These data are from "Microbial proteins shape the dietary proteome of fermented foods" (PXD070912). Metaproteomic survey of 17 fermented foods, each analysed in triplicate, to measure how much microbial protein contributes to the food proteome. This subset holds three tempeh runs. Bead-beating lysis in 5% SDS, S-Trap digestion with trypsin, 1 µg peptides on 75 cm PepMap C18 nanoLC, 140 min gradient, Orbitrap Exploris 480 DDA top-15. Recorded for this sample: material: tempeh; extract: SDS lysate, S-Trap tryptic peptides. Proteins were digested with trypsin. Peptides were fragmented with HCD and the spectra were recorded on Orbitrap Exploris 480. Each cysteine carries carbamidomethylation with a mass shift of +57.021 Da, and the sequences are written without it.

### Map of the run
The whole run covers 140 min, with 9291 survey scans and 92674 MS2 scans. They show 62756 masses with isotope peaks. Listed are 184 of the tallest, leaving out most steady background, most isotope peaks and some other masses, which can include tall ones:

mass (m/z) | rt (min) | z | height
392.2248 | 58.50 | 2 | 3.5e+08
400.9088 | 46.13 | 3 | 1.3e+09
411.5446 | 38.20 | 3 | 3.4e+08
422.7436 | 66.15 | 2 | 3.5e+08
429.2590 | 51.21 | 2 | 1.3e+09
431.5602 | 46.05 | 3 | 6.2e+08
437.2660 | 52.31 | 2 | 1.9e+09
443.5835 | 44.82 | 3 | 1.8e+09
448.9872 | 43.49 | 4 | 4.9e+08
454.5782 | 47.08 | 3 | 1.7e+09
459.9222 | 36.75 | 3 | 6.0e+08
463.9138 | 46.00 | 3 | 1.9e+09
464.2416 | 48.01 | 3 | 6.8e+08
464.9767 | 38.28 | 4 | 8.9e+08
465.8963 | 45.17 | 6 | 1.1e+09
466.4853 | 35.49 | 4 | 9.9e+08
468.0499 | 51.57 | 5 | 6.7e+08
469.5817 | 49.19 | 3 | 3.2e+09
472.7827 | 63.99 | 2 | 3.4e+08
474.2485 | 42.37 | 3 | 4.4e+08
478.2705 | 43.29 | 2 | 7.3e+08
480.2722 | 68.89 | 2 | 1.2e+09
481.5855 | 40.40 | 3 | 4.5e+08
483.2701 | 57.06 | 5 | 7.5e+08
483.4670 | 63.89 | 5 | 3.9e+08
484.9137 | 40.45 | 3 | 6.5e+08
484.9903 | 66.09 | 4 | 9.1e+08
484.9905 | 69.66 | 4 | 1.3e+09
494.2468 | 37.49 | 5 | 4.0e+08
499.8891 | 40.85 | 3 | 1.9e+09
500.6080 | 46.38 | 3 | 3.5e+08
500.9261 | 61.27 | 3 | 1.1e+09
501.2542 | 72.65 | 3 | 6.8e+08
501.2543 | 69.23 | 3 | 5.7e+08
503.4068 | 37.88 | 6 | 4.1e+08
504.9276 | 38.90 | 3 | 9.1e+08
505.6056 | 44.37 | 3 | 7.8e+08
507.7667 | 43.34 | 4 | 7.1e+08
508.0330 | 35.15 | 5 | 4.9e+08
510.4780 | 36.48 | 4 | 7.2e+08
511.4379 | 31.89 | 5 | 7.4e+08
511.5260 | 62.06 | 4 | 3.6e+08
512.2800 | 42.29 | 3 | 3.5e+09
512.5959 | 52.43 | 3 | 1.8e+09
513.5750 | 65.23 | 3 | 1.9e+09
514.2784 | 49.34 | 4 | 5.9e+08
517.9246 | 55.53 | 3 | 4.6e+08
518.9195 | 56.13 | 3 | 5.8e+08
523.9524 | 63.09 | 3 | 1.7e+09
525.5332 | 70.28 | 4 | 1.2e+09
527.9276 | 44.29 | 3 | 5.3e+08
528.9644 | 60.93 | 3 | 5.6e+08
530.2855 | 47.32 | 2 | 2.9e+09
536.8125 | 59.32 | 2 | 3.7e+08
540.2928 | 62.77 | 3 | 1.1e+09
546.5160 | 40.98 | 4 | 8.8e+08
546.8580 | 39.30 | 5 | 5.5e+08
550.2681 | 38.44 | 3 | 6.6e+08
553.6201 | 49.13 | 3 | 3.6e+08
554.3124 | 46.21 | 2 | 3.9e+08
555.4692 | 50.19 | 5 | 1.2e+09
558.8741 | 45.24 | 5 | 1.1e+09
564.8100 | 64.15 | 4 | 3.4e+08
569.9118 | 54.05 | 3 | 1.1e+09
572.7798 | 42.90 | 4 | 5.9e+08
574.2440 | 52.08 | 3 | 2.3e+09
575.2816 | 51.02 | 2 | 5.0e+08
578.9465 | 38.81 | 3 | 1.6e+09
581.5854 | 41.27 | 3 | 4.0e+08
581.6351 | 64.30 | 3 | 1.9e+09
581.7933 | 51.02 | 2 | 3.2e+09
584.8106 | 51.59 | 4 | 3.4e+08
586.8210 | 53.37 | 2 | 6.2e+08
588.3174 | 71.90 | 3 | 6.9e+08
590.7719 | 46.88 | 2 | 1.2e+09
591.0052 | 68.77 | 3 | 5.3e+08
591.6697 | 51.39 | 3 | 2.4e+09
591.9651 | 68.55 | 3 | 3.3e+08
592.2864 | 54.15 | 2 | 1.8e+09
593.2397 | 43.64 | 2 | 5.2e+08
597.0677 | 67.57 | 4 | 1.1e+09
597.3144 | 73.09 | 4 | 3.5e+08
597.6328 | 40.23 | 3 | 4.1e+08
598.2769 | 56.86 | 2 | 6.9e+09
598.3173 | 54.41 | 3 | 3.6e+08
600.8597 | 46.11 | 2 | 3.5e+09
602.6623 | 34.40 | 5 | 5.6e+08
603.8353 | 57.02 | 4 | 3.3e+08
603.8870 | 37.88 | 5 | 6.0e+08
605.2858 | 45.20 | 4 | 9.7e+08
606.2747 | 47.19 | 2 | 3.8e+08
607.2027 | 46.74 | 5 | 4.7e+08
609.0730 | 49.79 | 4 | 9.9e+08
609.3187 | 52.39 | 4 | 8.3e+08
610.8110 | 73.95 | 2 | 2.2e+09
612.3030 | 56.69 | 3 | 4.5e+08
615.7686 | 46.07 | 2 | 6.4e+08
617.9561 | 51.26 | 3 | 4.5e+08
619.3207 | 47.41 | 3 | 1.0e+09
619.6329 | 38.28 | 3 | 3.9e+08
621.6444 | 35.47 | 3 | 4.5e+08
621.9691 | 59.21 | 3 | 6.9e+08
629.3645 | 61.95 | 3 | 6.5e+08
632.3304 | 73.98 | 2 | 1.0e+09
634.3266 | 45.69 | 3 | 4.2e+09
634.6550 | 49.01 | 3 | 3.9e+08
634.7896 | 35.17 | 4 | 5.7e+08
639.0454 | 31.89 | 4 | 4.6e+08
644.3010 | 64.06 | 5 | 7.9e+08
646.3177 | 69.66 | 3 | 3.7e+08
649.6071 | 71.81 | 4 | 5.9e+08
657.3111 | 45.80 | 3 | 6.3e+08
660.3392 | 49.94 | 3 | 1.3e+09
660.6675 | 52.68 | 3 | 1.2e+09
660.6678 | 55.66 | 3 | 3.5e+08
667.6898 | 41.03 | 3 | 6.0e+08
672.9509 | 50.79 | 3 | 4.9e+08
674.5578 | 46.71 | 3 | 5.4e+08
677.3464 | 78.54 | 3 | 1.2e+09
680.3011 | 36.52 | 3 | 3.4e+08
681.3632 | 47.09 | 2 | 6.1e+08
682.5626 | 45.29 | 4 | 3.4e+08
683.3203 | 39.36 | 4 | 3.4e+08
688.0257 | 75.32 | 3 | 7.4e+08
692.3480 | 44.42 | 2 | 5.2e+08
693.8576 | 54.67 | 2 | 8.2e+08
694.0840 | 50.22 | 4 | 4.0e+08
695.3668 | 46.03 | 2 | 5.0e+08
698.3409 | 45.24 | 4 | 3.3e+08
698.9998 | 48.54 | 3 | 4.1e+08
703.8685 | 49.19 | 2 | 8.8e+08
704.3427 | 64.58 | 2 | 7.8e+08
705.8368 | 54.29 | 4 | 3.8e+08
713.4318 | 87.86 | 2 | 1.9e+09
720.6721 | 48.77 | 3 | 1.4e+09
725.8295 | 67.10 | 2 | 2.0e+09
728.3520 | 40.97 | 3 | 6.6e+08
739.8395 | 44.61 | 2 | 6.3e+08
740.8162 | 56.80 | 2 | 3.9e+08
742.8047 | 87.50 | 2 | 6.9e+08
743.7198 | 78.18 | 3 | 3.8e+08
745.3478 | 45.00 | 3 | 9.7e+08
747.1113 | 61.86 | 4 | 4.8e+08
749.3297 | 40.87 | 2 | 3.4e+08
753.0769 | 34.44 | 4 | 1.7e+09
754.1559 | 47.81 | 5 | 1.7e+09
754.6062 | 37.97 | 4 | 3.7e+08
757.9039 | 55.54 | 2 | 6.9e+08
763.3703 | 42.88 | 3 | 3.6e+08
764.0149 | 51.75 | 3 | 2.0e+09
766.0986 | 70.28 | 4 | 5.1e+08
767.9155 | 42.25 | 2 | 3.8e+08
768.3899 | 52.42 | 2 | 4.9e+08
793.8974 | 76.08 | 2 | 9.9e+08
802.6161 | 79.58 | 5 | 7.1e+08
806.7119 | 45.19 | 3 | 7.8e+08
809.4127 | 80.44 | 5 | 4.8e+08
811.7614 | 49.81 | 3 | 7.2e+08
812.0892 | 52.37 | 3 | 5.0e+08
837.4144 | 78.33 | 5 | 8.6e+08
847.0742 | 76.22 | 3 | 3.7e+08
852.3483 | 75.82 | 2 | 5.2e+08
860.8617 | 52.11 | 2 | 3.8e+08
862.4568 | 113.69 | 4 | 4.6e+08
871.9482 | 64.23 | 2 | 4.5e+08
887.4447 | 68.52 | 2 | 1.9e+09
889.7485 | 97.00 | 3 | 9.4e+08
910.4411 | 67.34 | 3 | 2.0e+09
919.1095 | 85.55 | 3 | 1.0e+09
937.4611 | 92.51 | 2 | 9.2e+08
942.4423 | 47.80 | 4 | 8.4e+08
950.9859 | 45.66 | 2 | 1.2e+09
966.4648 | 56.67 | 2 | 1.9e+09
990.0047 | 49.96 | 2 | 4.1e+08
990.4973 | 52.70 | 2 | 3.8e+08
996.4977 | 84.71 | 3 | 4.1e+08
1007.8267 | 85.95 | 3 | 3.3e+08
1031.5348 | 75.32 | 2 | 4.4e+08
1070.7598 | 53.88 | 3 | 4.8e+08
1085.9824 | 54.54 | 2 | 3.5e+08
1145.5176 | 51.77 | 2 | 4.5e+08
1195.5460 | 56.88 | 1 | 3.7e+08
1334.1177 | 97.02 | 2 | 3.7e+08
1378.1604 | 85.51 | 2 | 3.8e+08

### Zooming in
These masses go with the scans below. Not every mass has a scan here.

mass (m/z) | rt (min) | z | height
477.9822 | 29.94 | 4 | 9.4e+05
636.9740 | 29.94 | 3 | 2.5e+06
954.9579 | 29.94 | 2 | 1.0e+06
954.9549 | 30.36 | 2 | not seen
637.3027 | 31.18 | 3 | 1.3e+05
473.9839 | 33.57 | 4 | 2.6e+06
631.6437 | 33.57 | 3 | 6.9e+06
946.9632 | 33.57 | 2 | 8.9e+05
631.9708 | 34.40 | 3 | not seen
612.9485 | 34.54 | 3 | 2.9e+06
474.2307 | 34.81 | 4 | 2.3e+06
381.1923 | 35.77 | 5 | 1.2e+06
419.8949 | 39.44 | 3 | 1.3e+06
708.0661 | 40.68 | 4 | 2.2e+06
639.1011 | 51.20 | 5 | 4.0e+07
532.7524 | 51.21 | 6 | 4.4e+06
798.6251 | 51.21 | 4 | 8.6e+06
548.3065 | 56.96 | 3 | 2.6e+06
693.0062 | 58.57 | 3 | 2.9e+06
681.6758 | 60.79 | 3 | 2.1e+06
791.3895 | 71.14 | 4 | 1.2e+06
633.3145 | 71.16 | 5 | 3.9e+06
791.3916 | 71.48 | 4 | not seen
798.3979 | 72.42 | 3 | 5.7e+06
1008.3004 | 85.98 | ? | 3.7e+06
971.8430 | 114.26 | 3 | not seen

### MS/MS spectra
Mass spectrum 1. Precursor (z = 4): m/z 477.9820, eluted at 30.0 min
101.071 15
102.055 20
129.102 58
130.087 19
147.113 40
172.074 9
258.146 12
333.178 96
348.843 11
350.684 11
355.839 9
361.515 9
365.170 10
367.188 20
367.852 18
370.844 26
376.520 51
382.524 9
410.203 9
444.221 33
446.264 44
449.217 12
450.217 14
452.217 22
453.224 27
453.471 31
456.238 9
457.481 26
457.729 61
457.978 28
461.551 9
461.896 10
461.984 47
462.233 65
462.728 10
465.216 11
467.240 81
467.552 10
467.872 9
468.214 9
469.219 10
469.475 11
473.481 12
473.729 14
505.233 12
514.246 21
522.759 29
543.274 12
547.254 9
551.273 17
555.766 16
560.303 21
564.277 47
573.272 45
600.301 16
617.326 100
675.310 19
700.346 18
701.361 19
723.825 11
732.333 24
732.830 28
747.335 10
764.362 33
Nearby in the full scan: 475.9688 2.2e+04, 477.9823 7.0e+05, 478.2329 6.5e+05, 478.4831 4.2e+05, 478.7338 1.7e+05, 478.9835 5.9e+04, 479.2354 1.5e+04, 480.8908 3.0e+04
Assignments: immonium Q at 101.071 | immonium E at 102.055 | y1-H2O at 129.102 | y1-NH3 at 130.087 | y1 at 147.113 | internal GN at 172.074 | y2-H2O at 258.146 | y3 at 333.178 | b9³⁺ at 348.843 | b10³⁺ at 382.524 | b4 at 444.221 | y4 at 446.264 | b8-NH3²⁺ at 450.217 | precursor-CH4SO⁴⁺ at 461.984 | precursor-CH4SO⁴⁺ 13C at 462.233 | precursor-H2O⁴⁺ at 473.481 | precursor-NH3⁴⁺ at 473.729 | b9-NH3²⁺ at 514.246 | b9²⁺ at 522.759 | y5-NH3 at 543.274 | y5 at 560.303 | b10-H2O²⁺ at 564.277 | y6-NH3 at 600.301 | y6 at 617.326 | b12²⁺ at 675.310 | b6 at 701.361 | b13-NH3²⁺ at 723.825 | b13²⁺ at 732.333 | b13²⁺ 13C at 732.830 | y7-NH3 at 747.335 | y7 at 764.362
Likeliest peptide: GRTEEKTNQTM(ox)GNIGEK (99%)

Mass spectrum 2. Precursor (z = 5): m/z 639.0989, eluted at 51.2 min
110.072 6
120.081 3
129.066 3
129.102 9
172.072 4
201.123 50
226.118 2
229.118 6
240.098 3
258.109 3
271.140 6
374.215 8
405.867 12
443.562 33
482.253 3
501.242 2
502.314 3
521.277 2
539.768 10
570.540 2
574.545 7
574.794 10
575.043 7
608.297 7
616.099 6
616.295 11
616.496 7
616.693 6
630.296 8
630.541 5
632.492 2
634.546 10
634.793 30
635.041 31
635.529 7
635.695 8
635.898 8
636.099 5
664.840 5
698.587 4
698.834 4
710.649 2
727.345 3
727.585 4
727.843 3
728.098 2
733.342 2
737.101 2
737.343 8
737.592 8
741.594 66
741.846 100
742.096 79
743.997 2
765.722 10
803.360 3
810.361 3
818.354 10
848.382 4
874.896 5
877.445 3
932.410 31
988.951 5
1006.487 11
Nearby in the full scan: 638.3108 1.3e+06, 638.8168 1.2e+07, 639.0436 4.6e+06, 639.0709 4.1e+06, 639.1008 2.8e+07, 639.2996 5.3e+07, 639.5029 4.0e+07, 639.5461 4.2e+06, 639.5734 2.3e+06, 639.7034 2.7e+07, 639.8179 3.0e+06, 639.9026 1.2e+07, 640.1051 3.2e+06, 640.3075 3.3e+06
Assignments: immonium H at 110.072 | immonium F at 120.081 | a2 at 201.123 | b2 at 229.118 | y3 at 374.215 | y10³⁺ at 405.867 | y11³⁺ at 443.562 | y8²⁺ at 482.253 | internal RTNE at 501.242 | y4 at 502.314 | y9²⁺ at 539.768 | y10²⁺ at 608.297 | y26⁵⁺ at 616.099 | y26⁵⁺ 13C at 616.295 | y26⁵⁺ 13C2 at 616.496 | y26⁵⁺ 13C3 at 616.693 | precursor-NH3⁵⁺ at 635.695 | precursor-NH3⁵⁺ 13C at 635.898 | precursor-NH3⁵⁺ 13C2 at 636.099 | y11²⁺ at 664.840 | y20³⁺ at 803.360 | b21³⁺ at 810.361 | b15²⁺ at 874.896 | b16²⁺ at 932.410 | b17²⁺ at 988.951
Likeliest peptide: DIGDINRTNERDEGYDLHDEANFKQAR (90%)
Probable co-eluting peptide: NGVEENICTLK, 2+, precursor 638.82. Ions: b2 at 172.072 | b3 at 271.140 | y4 at 521.277 | y7 at 877.445 | y8 at 1006.487

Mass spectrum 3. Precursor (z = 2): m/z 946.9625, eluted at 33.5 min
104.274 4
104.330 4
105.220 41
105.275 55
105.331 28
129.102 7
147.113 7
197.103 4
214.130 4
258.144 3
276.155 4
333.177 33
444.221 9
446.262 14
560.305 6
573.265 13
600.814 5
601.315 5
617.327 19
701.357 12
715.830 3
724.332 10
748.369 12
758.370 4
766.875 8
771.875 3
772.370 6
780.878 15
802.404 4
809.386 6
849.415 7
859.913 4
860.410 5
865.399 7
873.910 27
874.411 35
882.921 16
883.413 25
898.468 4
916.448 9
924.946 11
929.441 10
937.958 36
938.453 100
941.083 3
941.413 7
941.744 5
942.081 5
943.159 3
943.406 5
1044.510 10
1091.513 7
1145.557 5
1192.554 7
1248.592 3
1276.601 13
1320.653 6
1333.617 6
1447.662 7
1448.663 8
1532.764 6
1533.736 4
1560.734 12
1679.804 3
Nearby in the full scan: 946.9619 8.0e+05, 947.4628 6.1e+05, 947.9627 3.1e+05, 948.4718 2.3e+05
Against scan 1, this peptide measures about 15.99 Da lighter. The peaks in common include that scan's b4, b6, y1, y3, y4, y5 and y6. Moved by the same mass, divided by the ion's charge: that scan's b13²⁺ to 724.332, y7 to 748.369.
Assignments: y1-H2O at 129.102 | y1 at 147.113 | b2-NH3 at 197.103 | b2 at 214.130 | y2-H2O at 258.144 | y2 at 276.155 | y3 at 333.177 | b4 at 444.221 | y4 at 446.262 | y5 at 560.305 | b5 at 573.265 | y6 at 617.327 | b6 at 701.357 | b13²⁺ at 724.332 | y7 at 748.369 | b14-H2O²⁺ at 771.875 | b14-NH3²⁺ at 772.370 | b14²⁺ at 780.878 | b7 at 802.404 | b15²⁺ at 809.386 | y8 at 849.415 | b16-NH3²⁺ at 865.399 | b16²⁺ at 873.910 | b16²⁺ 13C at 874.411 | b8 at 916.448 | precursor-H2O²⁺ at 937.958 | precursor-NH3²⁺ at 938.453 | b9 at 1044.510 | y10 at 1091.513 | b10 at 1145.557 | y11 at 1192.554 | b11 at 1276.601 | y12 at 1320.653 | b12 at 1333.617 | b13 at 1447.662 | b13 13C at 1448.663 | b14 at 1560.734 | y15 at 1679.804
Likeliest peptide: GRTEEKTNQTMGNIGEK (99%)

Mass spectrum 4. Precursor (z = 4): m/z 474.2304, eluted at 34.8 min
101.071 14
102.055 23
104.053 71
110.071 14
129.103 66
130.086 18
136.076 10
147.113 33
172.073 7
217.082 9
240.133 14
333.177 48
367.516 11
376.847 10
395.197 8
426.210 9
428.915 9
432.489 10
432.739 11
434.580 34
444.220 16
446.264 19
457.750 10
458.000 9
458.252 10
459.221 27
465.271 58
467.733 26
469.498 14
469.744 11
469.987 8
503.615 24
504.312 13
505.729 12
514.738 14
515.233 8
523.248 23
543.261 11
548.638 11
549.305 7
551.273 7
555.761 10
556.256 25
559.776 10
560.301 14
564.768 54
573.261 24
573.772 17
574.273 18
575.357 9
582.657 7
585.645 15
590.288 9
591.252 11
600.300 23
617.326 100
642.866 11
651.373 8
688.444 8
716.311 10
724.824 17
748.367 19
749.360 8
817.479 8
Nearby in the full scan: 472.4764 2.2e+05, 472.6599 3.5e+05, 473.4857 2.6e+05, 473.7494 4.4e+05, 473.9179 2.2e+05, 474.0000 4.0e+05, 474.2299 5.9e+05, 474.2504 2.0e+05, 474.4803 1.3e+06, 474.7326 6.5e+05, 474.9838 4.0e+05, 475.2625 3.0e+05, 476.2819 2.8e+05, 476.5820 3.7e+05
Compared with scan 3, this peptide measures about 0.98 Da heavier. Recurring here: scan 3's b4, b5, y1, y3, y4, y5, y6 and y7. Shifted by that mass, divided by the ion's charge: scan 3's b13²⁺ to 724.824.
Assignments: immonium Q at 101.071 | immonium E at 102.055 | immonium M at 104.053 | y1-H2O at 129.103 | y1-NH3 at 130.086 | y1 at 147.113 | internal GN at 172.073 | internal TN(deam) at 217.082 | y3 at 333.177 | b4-H2O at 426.210 | b4 at 444.220 | y4 at 446.264 | b8²⁺ at 459.221 | b9-NH3²⁺ at 514.738 | b9²⁺ at 523.248 | y5 at 560.301 | b10-H2O²⁺ at 564.768 | b5 at 573.261 | b10²⁺ at 573.772 | b10²⁺ 13C at 574.273 | y6-NH3 at 600.300 | y6 at 617.326 | b13-NH3²⁺ at 716.311 | b13²⁺ at 724.824 | y7 at 748.367
Likeliest peptide: GRTEEKTN(deam)QTMGNIGEK (95%)

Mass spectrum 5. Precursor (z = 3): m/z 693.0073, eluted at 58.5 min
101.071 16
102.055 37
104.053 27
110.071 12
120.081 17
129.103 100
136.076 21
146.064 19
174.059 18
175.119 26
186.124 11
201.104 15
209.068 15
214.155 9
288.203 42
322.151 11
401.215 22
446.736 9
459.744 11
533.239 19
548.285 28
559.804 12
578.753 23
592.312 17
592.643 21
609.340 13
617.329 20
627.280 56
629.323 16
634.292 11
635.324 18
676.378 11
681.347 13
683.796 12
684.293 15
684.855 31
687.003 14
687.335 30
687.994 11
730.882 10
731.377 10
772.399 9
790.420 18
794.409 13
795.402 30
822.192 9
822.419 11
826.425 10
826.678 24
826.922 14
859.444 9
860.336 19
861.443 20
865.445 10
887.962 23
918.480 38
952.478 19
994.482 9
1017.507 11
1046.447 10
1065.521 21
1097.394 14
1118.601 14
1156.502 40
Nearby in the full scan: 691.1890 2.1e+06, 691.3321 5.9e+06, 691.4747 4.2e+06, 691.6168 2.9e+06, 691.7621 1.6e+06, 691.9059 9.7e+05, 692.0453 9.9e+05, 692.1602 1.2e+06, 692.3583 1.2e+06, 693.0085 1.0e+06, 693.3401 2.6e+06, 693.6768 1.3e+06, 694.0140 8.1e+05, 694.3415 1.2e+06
Assignments: immonium Q at 101.071 | immonium E at 102.055 | immonium M at 104.053 | immonium F at 120.081 | a1 at 146.064 | b1 at 174.059 | y1 at 175.119 | y3 at 401.215 | y8²⁺ at 459.744 | y4 at 548.285 | y10²⁺ at 559.804 | y16³⁺ at 592.312 | y16³⁺ 13C at 592.643 | y11²⁺ at 609.340 | y17³⁺ at 635.324 | y5 at 676.378 | precursor-H2O³⁺ at 687.003 | precursor-NH3³⁺ at 687.335 | y13²⁺ at 730.882 | y13²⁺ 13C at 731.377 | y6 at 790.420 | y14²⁺ at 795.402 | y15²⁺ at 859.444 | b7 at 860.336 | y16²⁺ at 887.962 | y8 at 918.480 | y17²⁺ at 952.478 | b9 at 1046.447 | y10 at 1118.601
Likeliest peptide: (ac)-MEGKEQDVSLGANKFPER (99%)

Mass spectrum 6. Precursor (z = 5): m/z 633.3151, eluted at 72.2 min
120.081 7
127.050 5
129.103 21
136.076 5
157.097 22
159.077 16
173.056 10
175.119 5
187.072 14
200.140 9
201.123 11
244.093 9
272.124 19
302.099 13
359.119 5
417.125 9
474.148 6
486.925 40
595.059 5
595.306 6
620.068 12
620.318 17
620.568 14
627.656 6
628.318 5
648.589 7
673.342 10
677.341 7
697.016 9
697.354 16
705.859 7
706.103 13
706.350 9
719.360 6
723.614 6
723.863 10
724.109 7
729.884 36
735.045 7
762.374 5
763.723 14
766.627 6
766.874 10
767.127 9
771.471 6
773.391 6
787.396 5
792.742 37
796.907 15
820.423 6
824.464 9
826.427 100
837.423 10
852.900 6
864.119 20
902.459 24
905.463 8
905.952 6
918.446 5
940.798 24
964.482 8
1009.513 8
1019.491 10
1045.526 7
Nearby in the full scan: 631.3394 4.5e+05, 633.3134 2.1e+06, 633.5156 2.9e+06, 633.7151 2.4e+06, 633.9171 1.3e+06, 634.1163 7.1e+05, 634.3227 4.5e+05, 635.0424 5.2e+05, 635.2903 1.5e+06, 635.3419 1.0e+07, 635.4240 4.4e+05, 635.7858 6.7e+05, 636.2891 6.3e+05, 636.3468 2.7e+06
Assignments: immonium F at 120.081 | a2 at 129.103 | b2 at 157.097 | internal DA-CO at 159.077 | internal GD at 173.056 | y1 at 175.119 | internal DA at 187.072 | internal KA at 200.140 | internal SL at 201.123 | internal GDA at 244.093 | b3 at 272.124 | internal DAD at 302.099 | internal GDAD at 359.119 | internal DADD at 417.125 | y11³⁺ at 486.925 | y15³⁺ at 627.656 | y16³⁺ at 673.342 | y17³⁺ at 697.016 | y17³⁺ 13C at 697.354 | y11²⁺ at 729.884 | y19³⁺ at 763.723 | y6 at 771.471 | y12²⁺ at 787.396 | y20³⁺ at 792.742 | y21³⁺ at 826.427 | b17²⁺ at 852.900 | y22³⁺ at 864.119 | y23³⁺ at 902.459 | y14²⁺ at 905.463 | y24³⁺ at 940.798 | y25³⁺ at 964.482 | y16²⁺ at 1009.513
Likeliest peptide: VGDADDITSSLAHAHVDWRETDKAHIFR (99%)

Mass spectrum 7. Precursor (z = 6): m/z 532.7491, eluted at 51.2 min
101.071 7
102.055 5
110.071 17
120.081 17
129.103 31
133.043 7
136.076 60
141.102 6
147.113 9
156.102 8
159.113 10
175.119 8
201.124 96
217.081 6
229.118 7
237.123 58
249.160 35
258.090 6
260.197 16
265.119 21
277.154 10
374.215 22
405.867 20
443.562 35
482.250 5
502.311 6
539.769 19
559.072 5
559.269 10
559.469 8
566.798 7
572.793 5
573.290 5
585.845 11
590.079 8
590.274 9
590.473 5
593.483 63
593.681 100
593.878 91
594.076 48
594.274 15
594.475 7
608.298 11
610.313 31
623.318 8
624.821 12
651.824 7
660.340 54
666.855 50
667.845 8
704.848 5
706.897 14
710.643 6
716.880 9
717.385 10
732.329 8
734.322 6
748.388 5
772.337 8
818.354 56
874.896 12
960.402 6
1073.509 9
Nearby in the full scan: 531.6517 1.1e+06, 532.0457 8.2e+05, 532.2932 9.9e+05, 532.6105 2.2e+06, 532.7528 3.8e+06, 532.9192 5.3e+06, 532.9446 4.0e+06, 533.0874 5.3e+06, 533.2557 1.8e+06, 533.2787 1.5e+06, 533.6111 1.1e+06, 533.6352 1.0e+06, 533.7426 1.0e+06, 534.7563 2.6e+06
Same neutral mass as scan 2, at another charge and at about the same time. Shared peaks include that scan's b15²⁺, y3, y4, y8²⁺, y9²⁺, y10²⁺, y10³⁺ and y11³⁺.
Assignments: immonium Q at 101.071 | immonium E at 102.055 | immonium H at 110.071 | immonium F at 120.081 | immonium Y at 136.076 | y1 at 175.119 | a2 at 201.124 | b2 at 229.118 | y3 at 374.215 | y10³⁺ at 405.867 | y11³⁺ at 443.562 | y8²⁺ at 482.250 | y4 at 502.311 | y9²⁺ at 539.769 | y10²⁺ at 608.298 | b15²⁺ at 874.896
Likeliest peptide: DIGDINRTNERDEGYDLHDEANFKQAR (90%)

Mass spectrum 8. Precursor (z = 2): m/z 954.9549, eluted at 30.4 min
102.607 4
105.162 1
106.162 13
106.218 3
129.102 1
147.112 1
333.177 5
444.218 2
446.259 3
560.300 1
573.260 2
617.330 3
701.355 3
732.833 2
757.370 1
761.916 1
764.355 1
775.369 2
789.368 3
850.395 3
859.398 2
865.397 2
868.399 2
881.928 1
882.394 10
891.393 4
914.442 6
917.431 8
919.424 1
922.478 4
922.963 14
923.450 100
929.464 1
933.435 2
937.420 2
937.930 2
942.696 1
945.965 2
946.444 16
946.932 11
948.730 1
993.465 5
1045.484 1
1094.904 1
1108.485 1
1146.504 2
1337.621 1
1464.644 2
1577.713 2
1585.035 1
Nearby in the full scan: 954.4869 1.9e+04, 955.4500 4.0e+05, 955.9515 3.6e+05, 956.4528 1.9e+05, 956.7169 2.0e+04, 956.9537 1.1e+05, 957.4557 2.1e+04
Same neutral mass as scan 1, at another charge and at about the same time. Recurring here: that scan's b4, b6, y1, y3, y4, y5, y6 and y7.
Assignments: y1-H2O at 129.102 | y1 at 147.112 | y3 at 333.177 | b4 at 444.218 | y4 at 446.259 | y5 at 560.300 | b5 at 573.260 | y6 at 617.330 | b6 at 701.355 | y7 at 764.355 | y8 at 865.397 | y16-H2O²⁺ at 917.431 | y9-CH4SO at 929.464 | precursor-NH3²⁺ at 946.444 | y9 at 993.465 | y14-NH3 at 1577.713
Likeliest peptide: GRTEEKTNQTM(ox)GNIGEK (99%)

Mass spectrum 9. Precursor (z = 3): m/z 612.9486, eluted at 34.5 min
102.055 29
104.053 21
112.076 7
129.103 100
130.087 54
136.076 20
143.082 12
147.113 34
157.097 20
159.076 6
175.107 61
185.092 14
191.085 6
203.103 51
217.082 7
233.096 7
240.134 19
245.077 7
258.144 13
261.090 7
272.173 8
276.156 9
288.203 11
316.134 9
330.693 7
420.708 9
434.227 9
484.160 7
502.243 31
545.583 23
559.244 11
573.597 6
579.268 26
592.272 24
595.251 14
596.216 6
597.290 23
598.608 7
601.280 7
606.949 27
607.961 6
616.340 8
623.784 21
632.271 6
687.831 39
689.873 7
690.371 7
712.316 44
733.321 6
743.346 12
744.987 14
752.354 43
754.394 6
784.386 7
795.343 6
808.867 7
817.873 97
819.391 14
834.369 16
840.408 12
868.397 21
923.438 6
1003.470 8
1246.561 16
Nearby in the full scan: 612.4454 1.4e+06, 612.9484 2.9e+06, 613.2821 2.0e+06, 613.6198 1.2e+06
Assignments: immonium E at 102.055 | immonium M at 104.053 | y1-H2O at 129.103 | y1-NH3 at 130.087 | immonium Y at 136.076 | y1 at 147.113 | internal SA at 159.076 | a2 at 175.107 | b2-H2O at 185.092 | b2 at 203.103 | internal TM at 233.096 | y2-H2O at 258.144 | internal ME at 261.090 | y2 at 276.156 | b3-H2O at 316.134 | y7²⁺ at 420.708 | y4 at 434.227 | y8²⁺ at 502.243 | y14³⁺ at 545.583 | y15³⁺ at 579.268 | y5 at 597.290 | precursor-H2O³⁺ at 606.949 | y11²⁺ at 623.784 | y12²⁺ at 687.831 | y6 at 712.316 | y13-H2O²⁺ at 743.346 | y13²⁺ at 752.354 | y14-H2O²⁺ at 808.867 | y14²⁺ at 817.873 | b8 at 834.369 | y7 at 840.408 | y15²⁺ at 868.397 | y8 at 1003.470 | y11 at 1246.561
Likeliest peptide: TTMEKGGEYKDYSAEK (99%)

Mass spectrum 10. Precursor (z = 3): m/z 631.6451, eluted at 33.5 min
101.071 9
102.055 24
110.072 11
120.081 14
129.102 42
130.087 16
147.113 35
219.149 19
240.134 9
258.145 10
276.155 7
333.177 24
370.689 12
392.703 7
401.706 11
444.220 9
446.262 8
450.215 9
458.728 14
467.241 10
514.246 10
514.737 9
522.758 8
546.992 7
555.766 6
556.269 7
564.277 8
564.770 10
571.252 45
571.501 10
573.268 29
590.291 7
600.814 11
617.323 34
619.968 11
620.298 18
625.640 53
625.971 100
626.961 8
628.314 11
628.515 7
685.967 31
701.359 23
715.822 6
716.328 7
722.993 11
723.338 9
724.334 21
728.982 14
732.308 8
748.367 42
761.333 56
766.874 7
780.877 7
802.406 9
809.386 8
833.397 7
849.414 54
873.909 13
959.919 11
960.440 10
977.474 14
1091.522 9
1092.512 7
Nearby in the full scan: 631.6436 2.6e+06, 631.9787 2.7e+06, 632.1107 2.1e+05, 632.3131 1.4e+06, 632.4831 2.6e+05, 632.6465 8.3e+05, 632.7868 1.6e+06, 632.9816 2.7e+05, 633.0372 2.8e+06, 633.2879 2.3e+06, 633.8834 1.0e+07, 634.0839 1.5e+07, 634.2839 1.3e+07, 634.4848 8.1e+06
Same neutral mass as scan 3, at another charge and at about the same time. The peaks in common include that scan's y1, y2, y3, y4, y6, y7, y8 and y10.
Assignments: immonium Q at 101.071 | immonium E at 102.055 | y1-H2O at 129.102 | y1-NH3 at 130.087 | y1 at 147.113 | y2-H2O at 258.145 | y2 at 276.155 | y3 at 333.177 | b7-H2O²⁺ at 392.703 | b7²⁺ at 401.706 | b4 at 444.220 | y4 at 446.262 | b8-NH3²⁺ at 450.215 | b8²⁺ at 458.728 | b9-NH3²⁺ at 514.246 | b9²⁺ at 522.758 | b10-H2O²⁺ at 564.277 | b10-NH3²⁺ at 564.770 | b5 at 573.268 | y6 at 617.323 | precursor-H2O³⁺ at 625.640 | precursor-NH3³⁺ at 625.971 | b6 at 701.359 | b13-NH3²⁺ at 715.822 | b13-NH3²⁺ 13C at 716.328 | b13²⁺ at 724.334 | y7 at 748.367 | b14²⁺ at 780.877 | b7 at 802.406 | b15²⁺ at 809.386 | y8 at 849.414 | b16²⁺ at 873.909 | y9-NH3 at 960.440 | y9 at 977.474 | y10 at 1091.522
Likeliest peptide: GRTEEKTNQTMGNIGEK (99%)

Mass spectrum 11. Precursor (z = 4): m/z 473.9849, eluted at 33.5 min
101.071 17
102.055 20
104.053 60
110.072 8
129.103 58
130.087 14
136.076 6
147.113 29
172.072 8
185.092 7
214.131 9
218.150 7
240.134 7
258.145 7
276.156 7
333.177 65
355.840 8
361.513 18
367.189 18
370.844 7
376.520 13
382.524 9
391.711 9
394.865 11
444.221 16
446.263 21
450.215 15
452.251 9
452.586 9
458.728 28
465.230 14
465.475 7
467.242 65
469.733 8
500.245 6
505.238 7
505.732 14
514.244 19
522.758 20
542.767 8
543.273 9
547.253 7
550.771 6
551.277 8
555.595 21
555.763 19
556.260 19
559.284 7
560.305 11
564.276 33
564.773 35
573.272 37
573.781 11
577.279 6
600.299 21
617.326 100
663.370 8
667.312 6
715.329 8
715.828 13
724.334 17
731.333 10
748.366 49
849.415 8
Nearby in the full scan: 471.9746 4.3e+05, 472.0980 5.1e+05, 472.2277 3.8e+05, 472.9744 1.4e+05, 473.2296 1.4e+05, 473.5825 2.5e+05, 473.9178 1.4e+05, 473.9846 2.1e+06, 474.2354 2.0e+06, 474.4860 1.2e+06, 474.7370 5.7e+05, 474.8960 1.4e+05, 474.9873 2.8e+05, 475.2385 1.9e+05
The same neutral mass as scan 3, in a different charge state and at about the same time. Shared peaks include scan 3's y1, y2, y3, y4, y5, y6, y7 and y8.
Assignments: immonium Q at 101.071 | immonium E at 102.055 | immonium M at 104.053 | y1-H2O at 129.103 | y1-NH3 at 130.087 | y1 at 147.113 | internal GN at 172.072 | b2 at 214.131 | y2-H2O at 258.145 | y2 at 276.156 | y3 at 333.177 | b10³⁺ at 382.524 | b4 at 444.221 | y4 at 446.263 | b8-NH3²⁺ at 450.215 | b8²⁺ at 458.728 | precursor-NH3⁴⁺ at 469.733 | b9-NH3²⁺ at 514.244 | b9²⁺ at 522.758 | y5-NH3 at 543.273 | y5 at 560.305 | b10-H2O²⁺ at 564.276 | b10-NH3²⁺ at 564.773 | y6-NH3 at 600.299 | y6 at 617.326 | b12²⁺ at 667.312 | b13-H2O²⁺ at 715.329 | b13-NH3²⁺ at 715.828 | b13²⁺ at 724.334 | y7-NH3 at 731.333 | y7 at 748.366 | y8 at 849.415
Likeliest peptide: GRTEEKTNQTMGNIGEK (99%)

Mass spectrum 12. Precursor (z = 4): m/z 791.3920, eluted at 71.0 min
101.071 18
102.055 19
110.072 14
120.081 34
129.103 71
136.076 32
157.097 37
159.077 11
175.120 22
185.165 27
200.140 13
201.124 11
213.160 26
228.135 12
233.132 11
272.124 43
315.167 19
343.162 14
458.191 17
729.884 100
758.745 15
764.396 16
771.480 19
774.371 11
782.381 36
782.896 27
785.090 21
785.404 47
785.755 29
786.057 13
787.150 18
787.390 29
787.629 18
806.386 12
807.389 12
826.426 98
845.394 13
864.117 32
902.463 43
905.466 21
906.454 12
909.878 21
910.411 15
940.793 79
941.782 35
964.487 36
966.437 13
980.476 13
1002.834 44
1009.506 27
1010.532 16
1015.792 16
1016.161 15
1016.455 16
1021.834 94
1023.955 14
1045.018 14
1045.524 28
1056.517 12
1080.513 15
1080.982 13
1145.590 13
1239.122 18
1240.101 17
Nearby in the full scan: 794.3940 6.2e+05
Same neutral mass as scan 6, at another charge. The peaks in common include that scan's y12²⁺, y14²⁺, y16²⁺, y21³⁺, y22³⁺, y23³⁺, y24³⁺ and y25³⁺.
Assignments: immonium E at 102.055 | immonium H at 110.072 | immonium F at 120.081 | a2 at 129.103 | b2 at 157.097 | y1 at 175.120 | internal KA at 200.140 | internal SL at 201.124 | b3 at 272.124 | a4 at 315.167 | b4 at 343.162 | b5 at 458.191 | y11²⁺ at 729.884 | y12²⁺ at 787.390 | y21³⁺ at 826.426 | y22³⁺ at 864.117 | y23³⁺ at 902.463 | y14²⁺ at 905.466 | y24³⁺ at 940.793 | y25³⁺ at 964.487 | y26³⁺ at 1002.834 | y16²⁺ at 1009.506 | y27³⁺ at 1021.834 | y17²⁺ at 1045.018 | y17²⁺ 13C at 1045.524 | y21²⁺ at 1239.122
Likeliest peptide: VGDADDITSSLAHAHVDWRETDKAHIFR (90%)

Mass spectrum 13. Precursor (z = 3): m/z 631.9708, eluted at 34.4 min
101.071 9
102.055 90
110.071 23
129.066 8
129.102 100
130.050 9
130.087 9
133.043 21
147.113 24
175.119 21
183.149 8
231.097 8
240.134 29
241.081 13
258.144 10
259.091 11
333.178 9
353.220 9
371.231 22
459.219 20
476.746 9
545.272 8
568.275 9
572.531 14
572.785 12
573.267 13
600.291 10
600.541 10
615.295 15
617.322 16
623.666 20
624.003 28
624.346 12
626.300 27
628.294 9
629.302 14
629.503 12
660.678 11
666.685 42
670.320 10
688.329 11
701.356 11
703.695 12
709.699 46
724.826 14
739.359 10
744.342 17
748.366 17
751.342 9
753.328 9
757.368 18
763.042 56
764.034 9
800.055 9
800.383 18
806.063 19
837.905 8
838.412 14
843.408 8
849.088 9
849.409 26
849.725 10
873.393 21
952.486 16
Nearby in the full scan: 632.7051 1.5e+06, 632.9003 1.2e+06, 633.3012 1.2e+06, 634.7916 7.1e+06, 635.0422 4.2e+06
Same neutral mass as scan 4, at another charge and at about the same time. Shared peaks include that scan's b5, b8²⁺, b13²⁺, y1, y3, y6 and y7.
Assignments: immonium Q at 101.071 | immonium E at 102.055 | y1-H2O at 129.102 | y1-NH3 at 130.087 | y1 at 147.113 | y2-H2O at 258.144 | y3 at 333.178 | b8²⁺ at 459.219 | a5 at 545.272 | b5 at 573.267 | y6-NH3 at 600.291 | y6 at 617.322 | precursor-NH3³⁺ at 626.300 | b6 at 701.356 | b13²⁺ at 724.826 | y7 at 748.366 | y8 at 849.409
Likeliest peptide: GRTEEKTN(deam)QTMGNIGEK (90%)

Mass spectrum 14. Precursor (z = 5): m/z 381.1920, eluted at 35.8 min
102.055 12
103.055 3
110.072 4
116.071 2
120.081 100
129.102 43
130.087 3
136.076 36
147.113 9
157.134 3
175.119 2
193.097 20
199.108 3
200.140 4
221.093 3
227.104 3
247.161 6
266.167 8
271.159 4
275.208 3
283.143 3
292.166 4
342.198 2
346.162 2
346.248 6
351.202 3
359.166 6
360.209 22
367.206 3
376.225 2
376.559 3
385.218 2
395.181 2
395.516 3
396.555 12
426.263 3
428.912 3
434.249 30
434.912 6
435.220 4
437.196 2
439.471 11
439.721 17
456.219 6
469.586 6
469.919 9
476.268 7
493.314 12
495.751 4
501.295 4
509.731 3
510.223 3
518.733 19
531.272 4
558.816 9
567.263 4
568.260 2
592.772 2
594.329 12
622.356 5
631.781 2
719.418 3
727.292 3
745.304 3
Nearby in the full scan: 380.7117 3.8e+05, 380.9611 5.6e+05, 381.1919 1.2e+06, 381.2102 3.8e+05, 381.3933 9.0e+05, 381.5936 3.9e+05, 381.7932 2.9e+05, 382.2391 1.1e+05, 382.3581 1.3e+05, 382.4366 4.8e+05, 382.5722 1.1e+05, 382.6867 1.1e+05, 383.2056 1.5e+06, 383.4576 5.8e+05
Assignments: immonium E at 102.055 | immonium F at 120.081 | y1-H2O at 129.102 | y1-NH3 at 130.087 | immonium Y at 136.076 | y1 at 147.113 | internal PE-CO at 199.108 | internal AK at 200.140 | internal PE at 227.104 | y4²⁺ at 247.161 | y2 at 275.208 | a2 at 283.143 | internal YK at 292.166 | y3 at 346.248 | y6-H2O²⁺ at 351.202 | y6²⁺ at 360.209 | b9³⁺ at 395.181 | y4 at 493.314 | y13³⁺ at 531.272 | y5 at 622.356 | y6 at 719.418
Likeliest peptide: FYKEEEKNDPEFAKK (99%)

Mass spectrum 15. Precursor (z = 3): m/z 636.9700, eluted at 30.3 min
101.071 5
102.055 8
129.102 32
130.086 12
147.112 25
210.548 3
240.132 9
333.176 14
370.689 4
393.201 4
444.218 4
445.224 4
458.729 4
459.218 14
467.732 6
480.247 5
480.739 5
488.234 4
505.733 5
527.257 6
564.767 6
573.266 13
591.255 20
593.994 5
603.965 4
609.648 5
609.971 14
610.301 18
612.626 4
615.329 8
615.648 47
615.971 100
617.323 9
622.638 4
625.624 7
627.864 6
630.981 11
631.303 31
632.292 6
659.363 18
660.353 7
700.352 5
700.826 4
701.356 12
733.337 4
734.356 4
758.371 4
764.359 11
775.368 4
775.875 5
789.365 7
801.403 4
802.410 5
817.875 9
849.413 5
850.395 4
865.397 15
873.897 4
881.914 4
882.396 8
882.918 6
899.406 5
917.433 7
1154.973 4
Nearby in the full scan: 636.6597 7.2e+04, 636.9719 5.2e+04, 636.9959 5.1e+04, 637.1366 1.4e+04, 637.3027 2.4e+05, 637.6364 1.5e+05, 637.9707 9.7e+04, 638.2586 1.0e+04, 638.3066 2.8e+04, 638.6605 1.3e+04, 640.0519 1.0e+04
The same neutral mass as scan 8, at another charge and at about the same time. Shared peaks include that scan's b4, b5, b6, y1, y3, y6, y7 and y8.
Assignments: immonium Q at 101.071 | immonium E at 102.055 | y1-H2O at 129.102 | y1-NH3 at 130.086 | y1 at 147.112 | y3 at 333.176 | b4 at 444.218 | b8²⁺ at 458.729 | y9-H2O²⁺ at 488.234 | b10-NH3²⁺ at 564.767 | b5 at 573.266 | y6 at 617.323 | precursor-H2O³⁺ at 630.981 | precursor-NH3³⁺ at 631.303 | b6 at 701.356 | y13²⁺ at 733.337 | y7 at 764.359 | y14-NH3²⁺ at 789.365 | y8-CH4SO at 801.403 | b7 at 802.410 | y8 at 865.397 | b16²⁺ at 881.914 | b8-NH3 at 899.406 | y16-H2O²⁺ at 917.433
Likeliest peptide: GRTEEKTNQTM(ox)GNIGEK (90%)

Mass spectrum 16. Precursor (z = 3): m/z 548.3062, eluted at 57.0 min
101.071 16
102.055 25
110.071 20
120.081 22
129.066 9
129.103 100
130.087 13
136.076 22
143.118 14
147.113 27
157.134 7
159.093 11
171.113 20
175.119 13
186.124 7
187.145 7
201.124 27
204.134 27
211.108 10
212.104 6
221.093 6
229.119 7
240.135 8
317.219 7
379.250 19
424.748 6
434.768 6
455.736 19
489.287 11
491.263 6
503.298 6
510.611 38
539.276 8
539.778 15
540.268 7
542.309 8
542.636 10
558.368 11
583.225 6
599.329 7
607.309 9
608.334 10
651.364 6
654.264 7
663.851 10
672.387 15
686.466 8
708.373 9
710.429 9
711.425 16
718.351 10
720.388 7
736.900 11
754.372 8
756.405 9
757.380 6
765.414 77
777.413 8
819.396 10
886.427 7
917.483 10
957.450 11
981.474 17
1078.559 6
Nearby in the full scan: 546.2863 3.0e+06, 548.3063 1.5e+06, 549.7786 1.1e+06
Assignments: y1 at 175.119 | y5 at 489.287 | y16³⁺ at 510.611 | precursor-H2O³⁺ at 542.309 | precursor-NH3³⁺ at 542.636 | y13-H2O²⁺ at 599.329 | y13²⁺ at 608.334 | y14²⁺ at 672.387 | y8 at 718.351 | y16-H2O²⁺ at 756.405 | y16²⁺ at 765.414 | y9 at 819.396
Likeliest peptide: LQ(deam)GKIALVTGGDSGIGR (50%); none of these (50%)

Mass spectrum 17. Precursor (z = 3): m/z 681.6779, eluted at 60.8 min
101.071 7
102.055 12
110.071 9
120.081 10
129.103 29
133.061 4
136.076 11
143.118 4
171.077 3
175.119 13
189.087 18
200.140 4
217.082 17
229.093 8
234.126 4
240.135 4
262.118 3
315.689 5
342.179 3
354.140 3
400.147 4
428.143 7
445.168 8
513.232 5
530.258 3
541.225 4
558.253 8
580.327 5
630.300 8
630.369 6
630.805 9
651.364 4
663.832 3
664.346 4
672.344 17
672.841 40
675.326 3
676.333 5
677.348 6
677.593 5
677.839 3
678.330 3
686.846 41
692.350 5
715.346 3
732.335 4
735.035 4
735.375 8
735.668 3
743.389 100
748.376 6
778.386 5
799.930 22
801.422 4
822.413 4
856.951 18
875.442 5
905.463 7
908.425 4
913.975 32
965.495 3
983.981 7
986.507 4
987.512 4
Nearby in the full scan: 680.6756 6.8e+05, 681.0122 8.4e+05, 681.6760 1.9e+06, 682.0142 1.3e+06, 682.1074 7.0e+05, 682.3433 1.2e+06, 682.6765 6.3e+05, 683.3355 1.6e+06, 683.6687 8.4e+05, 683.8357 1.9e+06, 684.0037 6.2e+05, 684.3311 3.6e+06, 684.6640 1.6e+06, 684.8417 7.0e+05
Assignments: immonium E at 102.055 | y1 at 175.119 | a2 at 189.087 | b2 at 217.082 | internal NN at 229.093 | internal NNI at 342.179 | b4-NH3 at 428.143 | b4 at 445.168 | a5 at 530.258 | b5-NH3 at 541.225 | b5 at 558.253 | y10²⁺ at 630.300 | y10²⁺ 13C at 630.805 | y11-H2O²⁺ at 677.839 | y11-NH3²⁺ at 678.330 | y11²⁺ at 686.846 | y12²⁺ at 743.389 | y13²⁺ at 799.930 | y14²⁺ at 856.951 | y15-NH3²⁺ at 905.463 | y15²⁺ at 913.975
Likeliest peptide: SENNIILNAEEEENLRR (90%)

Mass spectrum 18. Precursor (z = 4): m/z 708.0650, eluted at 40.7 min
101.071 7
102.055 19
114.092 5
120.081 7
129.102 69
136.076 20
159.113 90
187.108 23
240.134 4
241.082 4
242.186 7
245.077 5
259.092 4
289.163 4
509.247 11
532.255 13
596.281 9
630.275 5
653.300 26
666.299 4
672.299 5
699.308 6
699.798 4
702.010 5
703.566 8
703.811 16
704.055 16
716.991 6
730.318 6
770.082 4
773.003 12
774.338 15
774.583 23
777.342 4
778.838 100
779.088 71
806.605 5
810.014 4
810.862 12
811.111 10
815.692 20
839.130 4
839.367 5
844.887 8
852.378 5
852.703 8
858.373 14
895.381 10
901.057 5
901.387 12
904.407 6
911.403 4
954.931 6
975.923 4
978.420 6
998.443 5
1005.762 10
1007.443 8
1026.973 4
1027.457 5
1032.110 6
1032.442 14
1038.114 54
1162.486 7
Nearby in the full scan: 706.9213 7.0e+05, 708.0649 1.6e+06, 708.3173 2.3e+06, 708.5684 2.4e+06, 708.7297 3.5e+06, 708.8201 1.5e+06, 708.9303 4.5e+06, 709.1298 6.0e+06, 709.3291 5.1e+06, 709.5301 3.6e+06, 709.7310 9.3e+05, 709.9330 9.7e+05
Assignments: immonium Q at 101.071 | immonium E at 102.055 | b2-H2O²⁺ at 120.081 | immonium Y at 136.076 | b2-NH3 at 240.134 | y3 at 289.163 | y5 at 509.247 | y6 at 596.281 | b5 at 630.275 | y7 at 653.300 | precursor-H2O⁴⁺ at 703.566 | precursor-NH3⁴⁺ at 703.811 | b21³⁺ at 774.338 | b6 at 777.342 | y16²⁺ at 844.887 | y24³⁺ at 858.373 | y25³⁺ at 901.057 | y25³⁺ 13C at 901.387 | y18²⁺ at 954.931 | b9 at 978.420 | y19²⁺ at 998.443 | b18²⁺ at 1007.443 | y20²⁺ at 1026.973 | y10 at 1032.442
Likeliest peptide: KQEDEFGSGYGGRKEESEYGSGYGGR (99%)

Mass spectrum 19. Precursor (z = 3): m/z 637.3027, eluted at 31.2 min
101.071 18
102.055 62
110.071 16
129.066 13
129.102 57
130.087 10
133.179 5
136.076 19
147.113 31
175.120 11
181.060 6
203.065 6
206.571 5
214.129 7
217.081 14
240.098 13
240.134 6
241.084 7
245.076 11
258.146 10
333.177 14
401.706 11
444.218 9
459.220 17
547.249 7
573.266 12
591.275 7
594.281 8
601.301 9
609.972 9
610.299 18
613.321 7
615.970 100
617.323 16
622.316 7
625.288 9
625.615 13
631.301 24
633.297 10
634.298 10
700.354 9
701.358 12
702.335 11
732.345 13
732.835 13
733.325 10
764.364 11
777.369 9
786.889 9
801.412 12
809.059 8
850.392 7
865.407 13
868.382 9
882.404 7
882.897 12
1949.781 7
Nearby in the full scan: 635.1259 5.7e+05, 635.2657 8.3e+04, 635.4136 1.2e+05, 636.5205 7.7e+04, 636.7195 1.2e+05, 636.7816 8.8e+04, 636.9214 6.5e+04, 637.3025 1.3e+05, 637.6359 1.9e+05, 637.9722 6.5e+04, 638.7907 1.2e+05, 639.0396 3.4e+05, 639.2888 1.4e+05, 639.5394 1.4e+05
Relative to scan 1, this peptide measures about 0.99 Da heavier. Shared peaks include scan 1's b4, b6, y1, y3, y6 and y7.
Assignments: immonium Q at 101.071 | immonium E at 102.055 | y1-H2O at 129.102 | y1-NH3 at 130.087 | y1 at 147.113 | b2 at 214.129 | y2-H2O at 258.146 | y3 at 333.177 | b7²⁺ at 401.706 | b4 at 444.218 | b8²⁺ at 459.220 | b5 at 573.266 | precursor-CH4SO³⁺ at 615.970 | y6 at 617.323 | precursor-H2O³⁺ at 631.301 | b6 at 701.358 | y7 at 764.364 | y8-CH4SO at 801.412 | y8 at 865.407 | b16²⁺ at 882.404
Likeliest peptide: GRTEEKTN(deam)QTM(ox)GNIGEK (95%)

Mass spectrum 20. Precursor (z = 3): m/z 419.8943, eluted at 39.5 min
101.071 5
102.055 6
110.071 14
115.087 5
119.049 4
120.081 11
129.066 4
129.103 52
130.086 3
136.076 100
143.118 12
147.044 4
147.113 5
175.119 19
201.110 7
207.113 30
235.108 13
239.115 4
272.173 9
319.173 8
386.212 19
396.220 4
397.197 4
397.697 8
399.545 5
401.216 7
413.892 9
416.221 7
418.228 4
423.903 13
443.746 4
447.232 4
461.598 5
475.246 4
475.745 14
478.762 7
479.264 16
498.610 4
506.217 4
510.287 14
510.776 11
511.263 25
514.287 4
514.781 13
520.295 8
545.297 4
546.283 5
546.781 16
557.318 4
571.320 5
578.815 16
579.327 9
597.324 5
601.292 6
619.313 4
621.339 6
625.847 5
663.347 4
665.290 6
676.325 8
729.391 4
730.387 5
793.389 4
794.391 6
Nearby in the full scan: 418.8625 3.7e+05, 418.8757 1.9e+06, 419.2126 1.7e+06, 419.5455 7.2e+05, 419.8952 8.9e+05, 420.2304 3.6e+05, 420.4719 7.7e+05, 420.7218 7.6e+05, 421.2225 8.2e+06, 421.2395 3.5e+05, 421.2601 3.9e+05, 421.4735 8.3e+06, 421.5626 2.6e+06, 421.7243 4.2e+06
Assignments: immonium E at 102.055 | immonium H at 110.071 | immonium F at 120.081 | y1 at 175.119 | b2 at 239.115 | y2 at 272.173 | b5²⁺ at 319.173 | y9³⁺ at 386.212 | precursor-H2O³⁺ at 413.892 | y8²⁺ at 510.287 | y4 at 520.295 | y9²⁺ at 578.815 | y5 at 621.339
Likeliest peptide: THRLETTFPR (99%)

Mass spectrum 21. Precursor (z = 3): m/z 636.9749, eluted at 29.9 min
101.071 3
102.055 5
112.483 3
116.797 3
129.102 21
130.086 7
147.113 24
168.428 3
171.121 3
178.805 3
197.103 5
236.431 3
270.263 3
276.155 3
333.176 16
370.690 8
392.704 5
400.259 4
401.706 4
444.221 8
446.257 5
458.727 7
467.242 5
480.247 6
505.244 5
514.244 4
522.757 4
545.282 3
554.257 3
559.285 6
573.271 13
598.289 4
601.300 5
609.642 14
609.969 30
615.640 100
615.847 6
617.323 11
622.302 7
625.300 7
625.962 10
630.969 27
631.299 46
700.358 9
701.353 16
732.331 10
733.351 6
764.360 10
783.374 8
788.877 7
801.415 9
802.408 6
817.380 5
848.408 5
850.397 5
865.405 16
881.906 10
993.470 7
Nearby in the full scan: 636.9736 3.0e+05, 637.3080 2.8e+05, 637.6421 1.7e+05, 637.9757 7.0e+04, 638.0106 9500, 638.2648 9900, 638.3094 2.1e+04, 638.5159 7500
The same neutral mass as scan 1, at another charge and at about the same time. Shared peaks include scan 1's b6, b9²⁺, b13²⁺, y1, y3, y4, y6 and y7.
Assignments: immonium Q at 101.071 | immonium E at 102.055 | y1-H2O at 129.102 | y1-NH3 at 130.086 | y1 at 147.113 | b2-NH3 at 197.103 | y2 at 276.155 | y3 at 333.176 | b7-H2O²⁺ at 392.704 | b7²⁺ at 401.706 | b4 at 444.221 | y4 at 446.257 | b8²⁺ at 458.727 | b9-NH3²⁺ at 514.244 | b9²⁺ at 522.757 | y10²⁺ at 554.257 | b5 at 573.271 | precursor-CH4SO³⁺ at 615.640 | y6 at 617.323 | precursor-H2O³⁺ at 630.969 | precursor-NH3³⁺ at 631.299 | y7-CH4SO at 700.358 | b6 at 701.353 | b13²⁺ at 732.331 | y13²⁺ at 733.351 | y7 at 764.360 | b14²⁺ at 788.877 | y8-CH4SO at 801.415 | b7 at 802.408 | b15²⁺ at 817.380 | y15²⁺ at 848.408 | y8 at 865.405 | b16²⁺ at 881.906 | y9 at 993.470
Likeliest peptide: GRTEEKTNQTM(ox)GNIGEK (99%)

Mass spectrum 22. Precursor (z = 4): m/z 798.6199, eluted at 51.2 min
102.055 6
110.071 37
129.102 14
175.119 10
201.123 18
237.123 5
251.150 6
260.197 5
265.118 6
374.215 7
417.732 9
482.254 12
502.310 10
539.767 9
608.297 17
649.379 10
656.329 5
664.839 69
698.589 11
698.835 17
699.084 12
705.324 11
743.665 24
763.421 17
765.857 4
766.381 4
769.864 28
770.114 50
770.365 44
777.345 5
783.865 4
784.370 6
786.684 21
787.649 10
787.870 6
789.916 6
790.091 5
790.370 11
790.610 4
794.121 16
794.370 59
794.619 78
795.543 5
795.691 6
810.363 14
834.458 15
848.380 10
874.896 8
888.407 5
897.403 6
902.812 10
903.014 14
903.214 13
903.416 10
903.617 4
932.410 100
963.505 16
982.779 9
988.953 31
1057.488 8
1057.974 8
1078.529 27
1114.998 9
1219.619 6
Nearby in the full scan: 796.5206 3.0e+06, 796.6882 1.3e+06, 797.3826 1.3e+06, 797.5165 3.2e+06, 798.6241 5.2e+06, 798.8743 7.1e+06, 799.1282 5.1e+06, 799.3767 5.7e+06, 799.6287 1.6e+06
Same neutral mass as scan 7, in a different charge state and at about the same time. Shared peaks include that scan's b15²⁺, y1, y3, y4, y8²⁺, y9²⁺ and y10²⁺.
Assignments: immonium E at 102.055 | immonium H at 110.071 | y1 at 175.119 | a2 at 201.123 | internal LH at 251.150 | y3 at 374.215 | y7²⁺ at 417.732 | y8²⁺ at 482.254 | y4 at 502.310 | y9²⁺ at 539.767 | y10²⁺ at 608.297 | y5 at 649.379 | y11-NH3²⁺ at 656.329 | y11²⁺ at 664.839 | b18³⁺ at 705.324 | b19³⁺ at 743.665 | y6 at 763.421 | b7-H2O at 766.381 | y26⁴⁺ at 769.864 | y26⁴⁺ 13C at 770.114 | y26⁴⁺ 13C2 at 770.365 | b20³⁺ at 786.684 | precursor-H2O⁴⁺ at 794.121 | precursor-NH3⁴⁺ at 794.370 | precursor-NH3⁴⁺ 13C at 794.619 | b21³⁺ at 810.363 | y7 at 834.458 | b22³⁺ at 848.380 | b15²⁺ at 874.896 | y15-NH3²⁺ at 888.407 | b23³⁺ at 897.403 | b16²⁺ at 932.410 | y8 at 963.505 | b25³⁺ at 982.779 | b17²⁺ at 988.953 | b18²⁺ at 1057.488 | y9 at 1078.529 | b19²⁺ at 1114.998
Likeliest peptide: DIGDINRTNERDEGYDLHDEANFKQAR (90%)

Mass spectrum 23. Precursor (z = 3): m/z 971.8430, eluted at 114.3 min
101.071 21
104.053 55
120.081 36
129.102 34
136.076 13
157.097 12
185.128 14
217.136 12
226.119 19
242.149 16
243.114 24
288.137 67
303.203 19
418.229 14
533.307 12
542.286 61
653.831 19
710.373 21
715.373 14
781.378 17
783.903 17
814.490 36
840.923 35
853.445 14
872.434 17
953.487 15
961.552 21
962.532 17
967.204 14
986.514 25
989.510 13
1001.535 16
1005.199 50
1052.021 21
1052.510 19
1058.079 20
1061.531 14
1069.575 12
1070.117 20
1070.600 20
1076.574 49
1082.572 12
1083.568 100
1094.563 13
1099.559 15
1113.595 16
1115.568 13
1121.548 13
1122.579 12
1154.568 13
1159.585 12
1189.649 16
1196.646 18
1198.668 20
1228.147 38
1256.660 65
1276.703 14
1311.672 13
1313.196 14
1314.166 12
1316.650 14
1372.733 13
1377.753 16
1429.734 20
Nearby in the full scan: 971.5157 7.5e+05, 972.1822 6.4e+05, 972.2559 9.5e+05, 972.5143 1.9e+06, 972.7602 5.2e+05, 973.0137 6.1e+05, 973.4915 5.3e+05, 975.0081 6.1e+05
Assignments: immonium Q at 101.071 | immonium M at 104.053 | a2 at 129.102 | b2 at 157.097 | internal QP at 226.119 | b3 at 288.137 | y3 at 303.203 | y4 at 418.229 | y11²⁺ at 542.286 | y9-NH3 at 872.434 | y10 at 986.514 | y20²⁺ at 1058.079 | y11 at 1083.568 | y21-NH3²⁺ at 1113.595 | y12 at 1196.646 | y23²⁺ at 1228.147 | y24²⁺ at 1256.660 | y13 at 1311.672 | y25²⁺ at 1313.196
Likeliest peptide: GVMLGPDQPVILHMLDIPPAAESLN(deam)GVK at M+1 (90%)

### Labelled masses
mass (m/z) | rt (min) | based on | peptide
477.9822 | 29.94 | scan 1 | GRTEEKTNQTM(ox)GNIGEK
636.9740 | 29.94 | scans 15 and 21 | GRTEEKTNQTM(ox)GNIGEK
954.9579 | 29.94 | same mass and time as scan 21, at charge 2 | GRTEEKTNQTM(ox)GNIGEK
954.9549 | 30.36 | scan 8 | GRTEEKTNQTM(ox)GNIGEK
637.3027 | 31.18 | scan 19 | GRTEEKTN(deam)QTM(ox)GNIGEK
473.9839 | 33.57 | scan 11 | GRTEEKTNQTMGNIGEK
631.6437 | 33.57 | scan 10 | GRTEEKTNQTMGNIGEK
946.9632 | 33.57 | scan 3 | GRTEEKTNQTMGNIGEK
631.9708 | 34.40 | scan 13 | GRTEEKTN(deam)QTMGNIGEK
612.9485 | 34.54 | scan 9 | TTMEKGGEYKDYSAEK
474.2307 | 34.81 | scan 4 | GRTEEKTN(deam)QTMGNIGEK
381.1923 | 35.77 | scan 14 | FYKEEEKNDPEFAKK
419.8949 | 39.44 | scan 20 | THRLETTFPR
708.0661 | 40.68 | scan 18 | KQEDEFGSGYGGRKEESEYGSGYGGR
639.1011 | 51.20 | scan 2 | DIGDINRTNERDEGYDLHDEANFKQAR
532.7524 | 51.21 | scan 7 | DIGDINRTNERDEGYDLHDEANFKQAR
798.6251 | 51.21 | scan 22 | DIGDINRTNERDEGYDLHDEANFKQAR
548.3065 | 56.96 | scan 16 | LQ(deam)GKIALVTGGDSGIGR (uncertain)
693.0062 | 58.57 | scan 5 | (ac)-MEGKEQDVSLGANKFPER
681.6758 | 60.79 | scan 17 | SENNIILNAEEEENLRR
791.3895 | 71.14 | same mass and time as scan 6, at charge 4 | VGDADDITSSLAHAHVDWRETDKAHIFR
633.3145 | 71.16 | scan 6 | VGDADDITSSLAHAHVDWRETDKAHIFR
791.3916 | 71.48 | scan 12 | VGDADDITSSLAHAHVDWRETDKAHIFR
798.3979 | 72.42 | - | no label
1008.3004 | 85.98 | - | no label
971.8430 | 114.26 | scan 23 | GVMLGPDQPVILHMLDIPPAAESLN(deam)GVK at M+1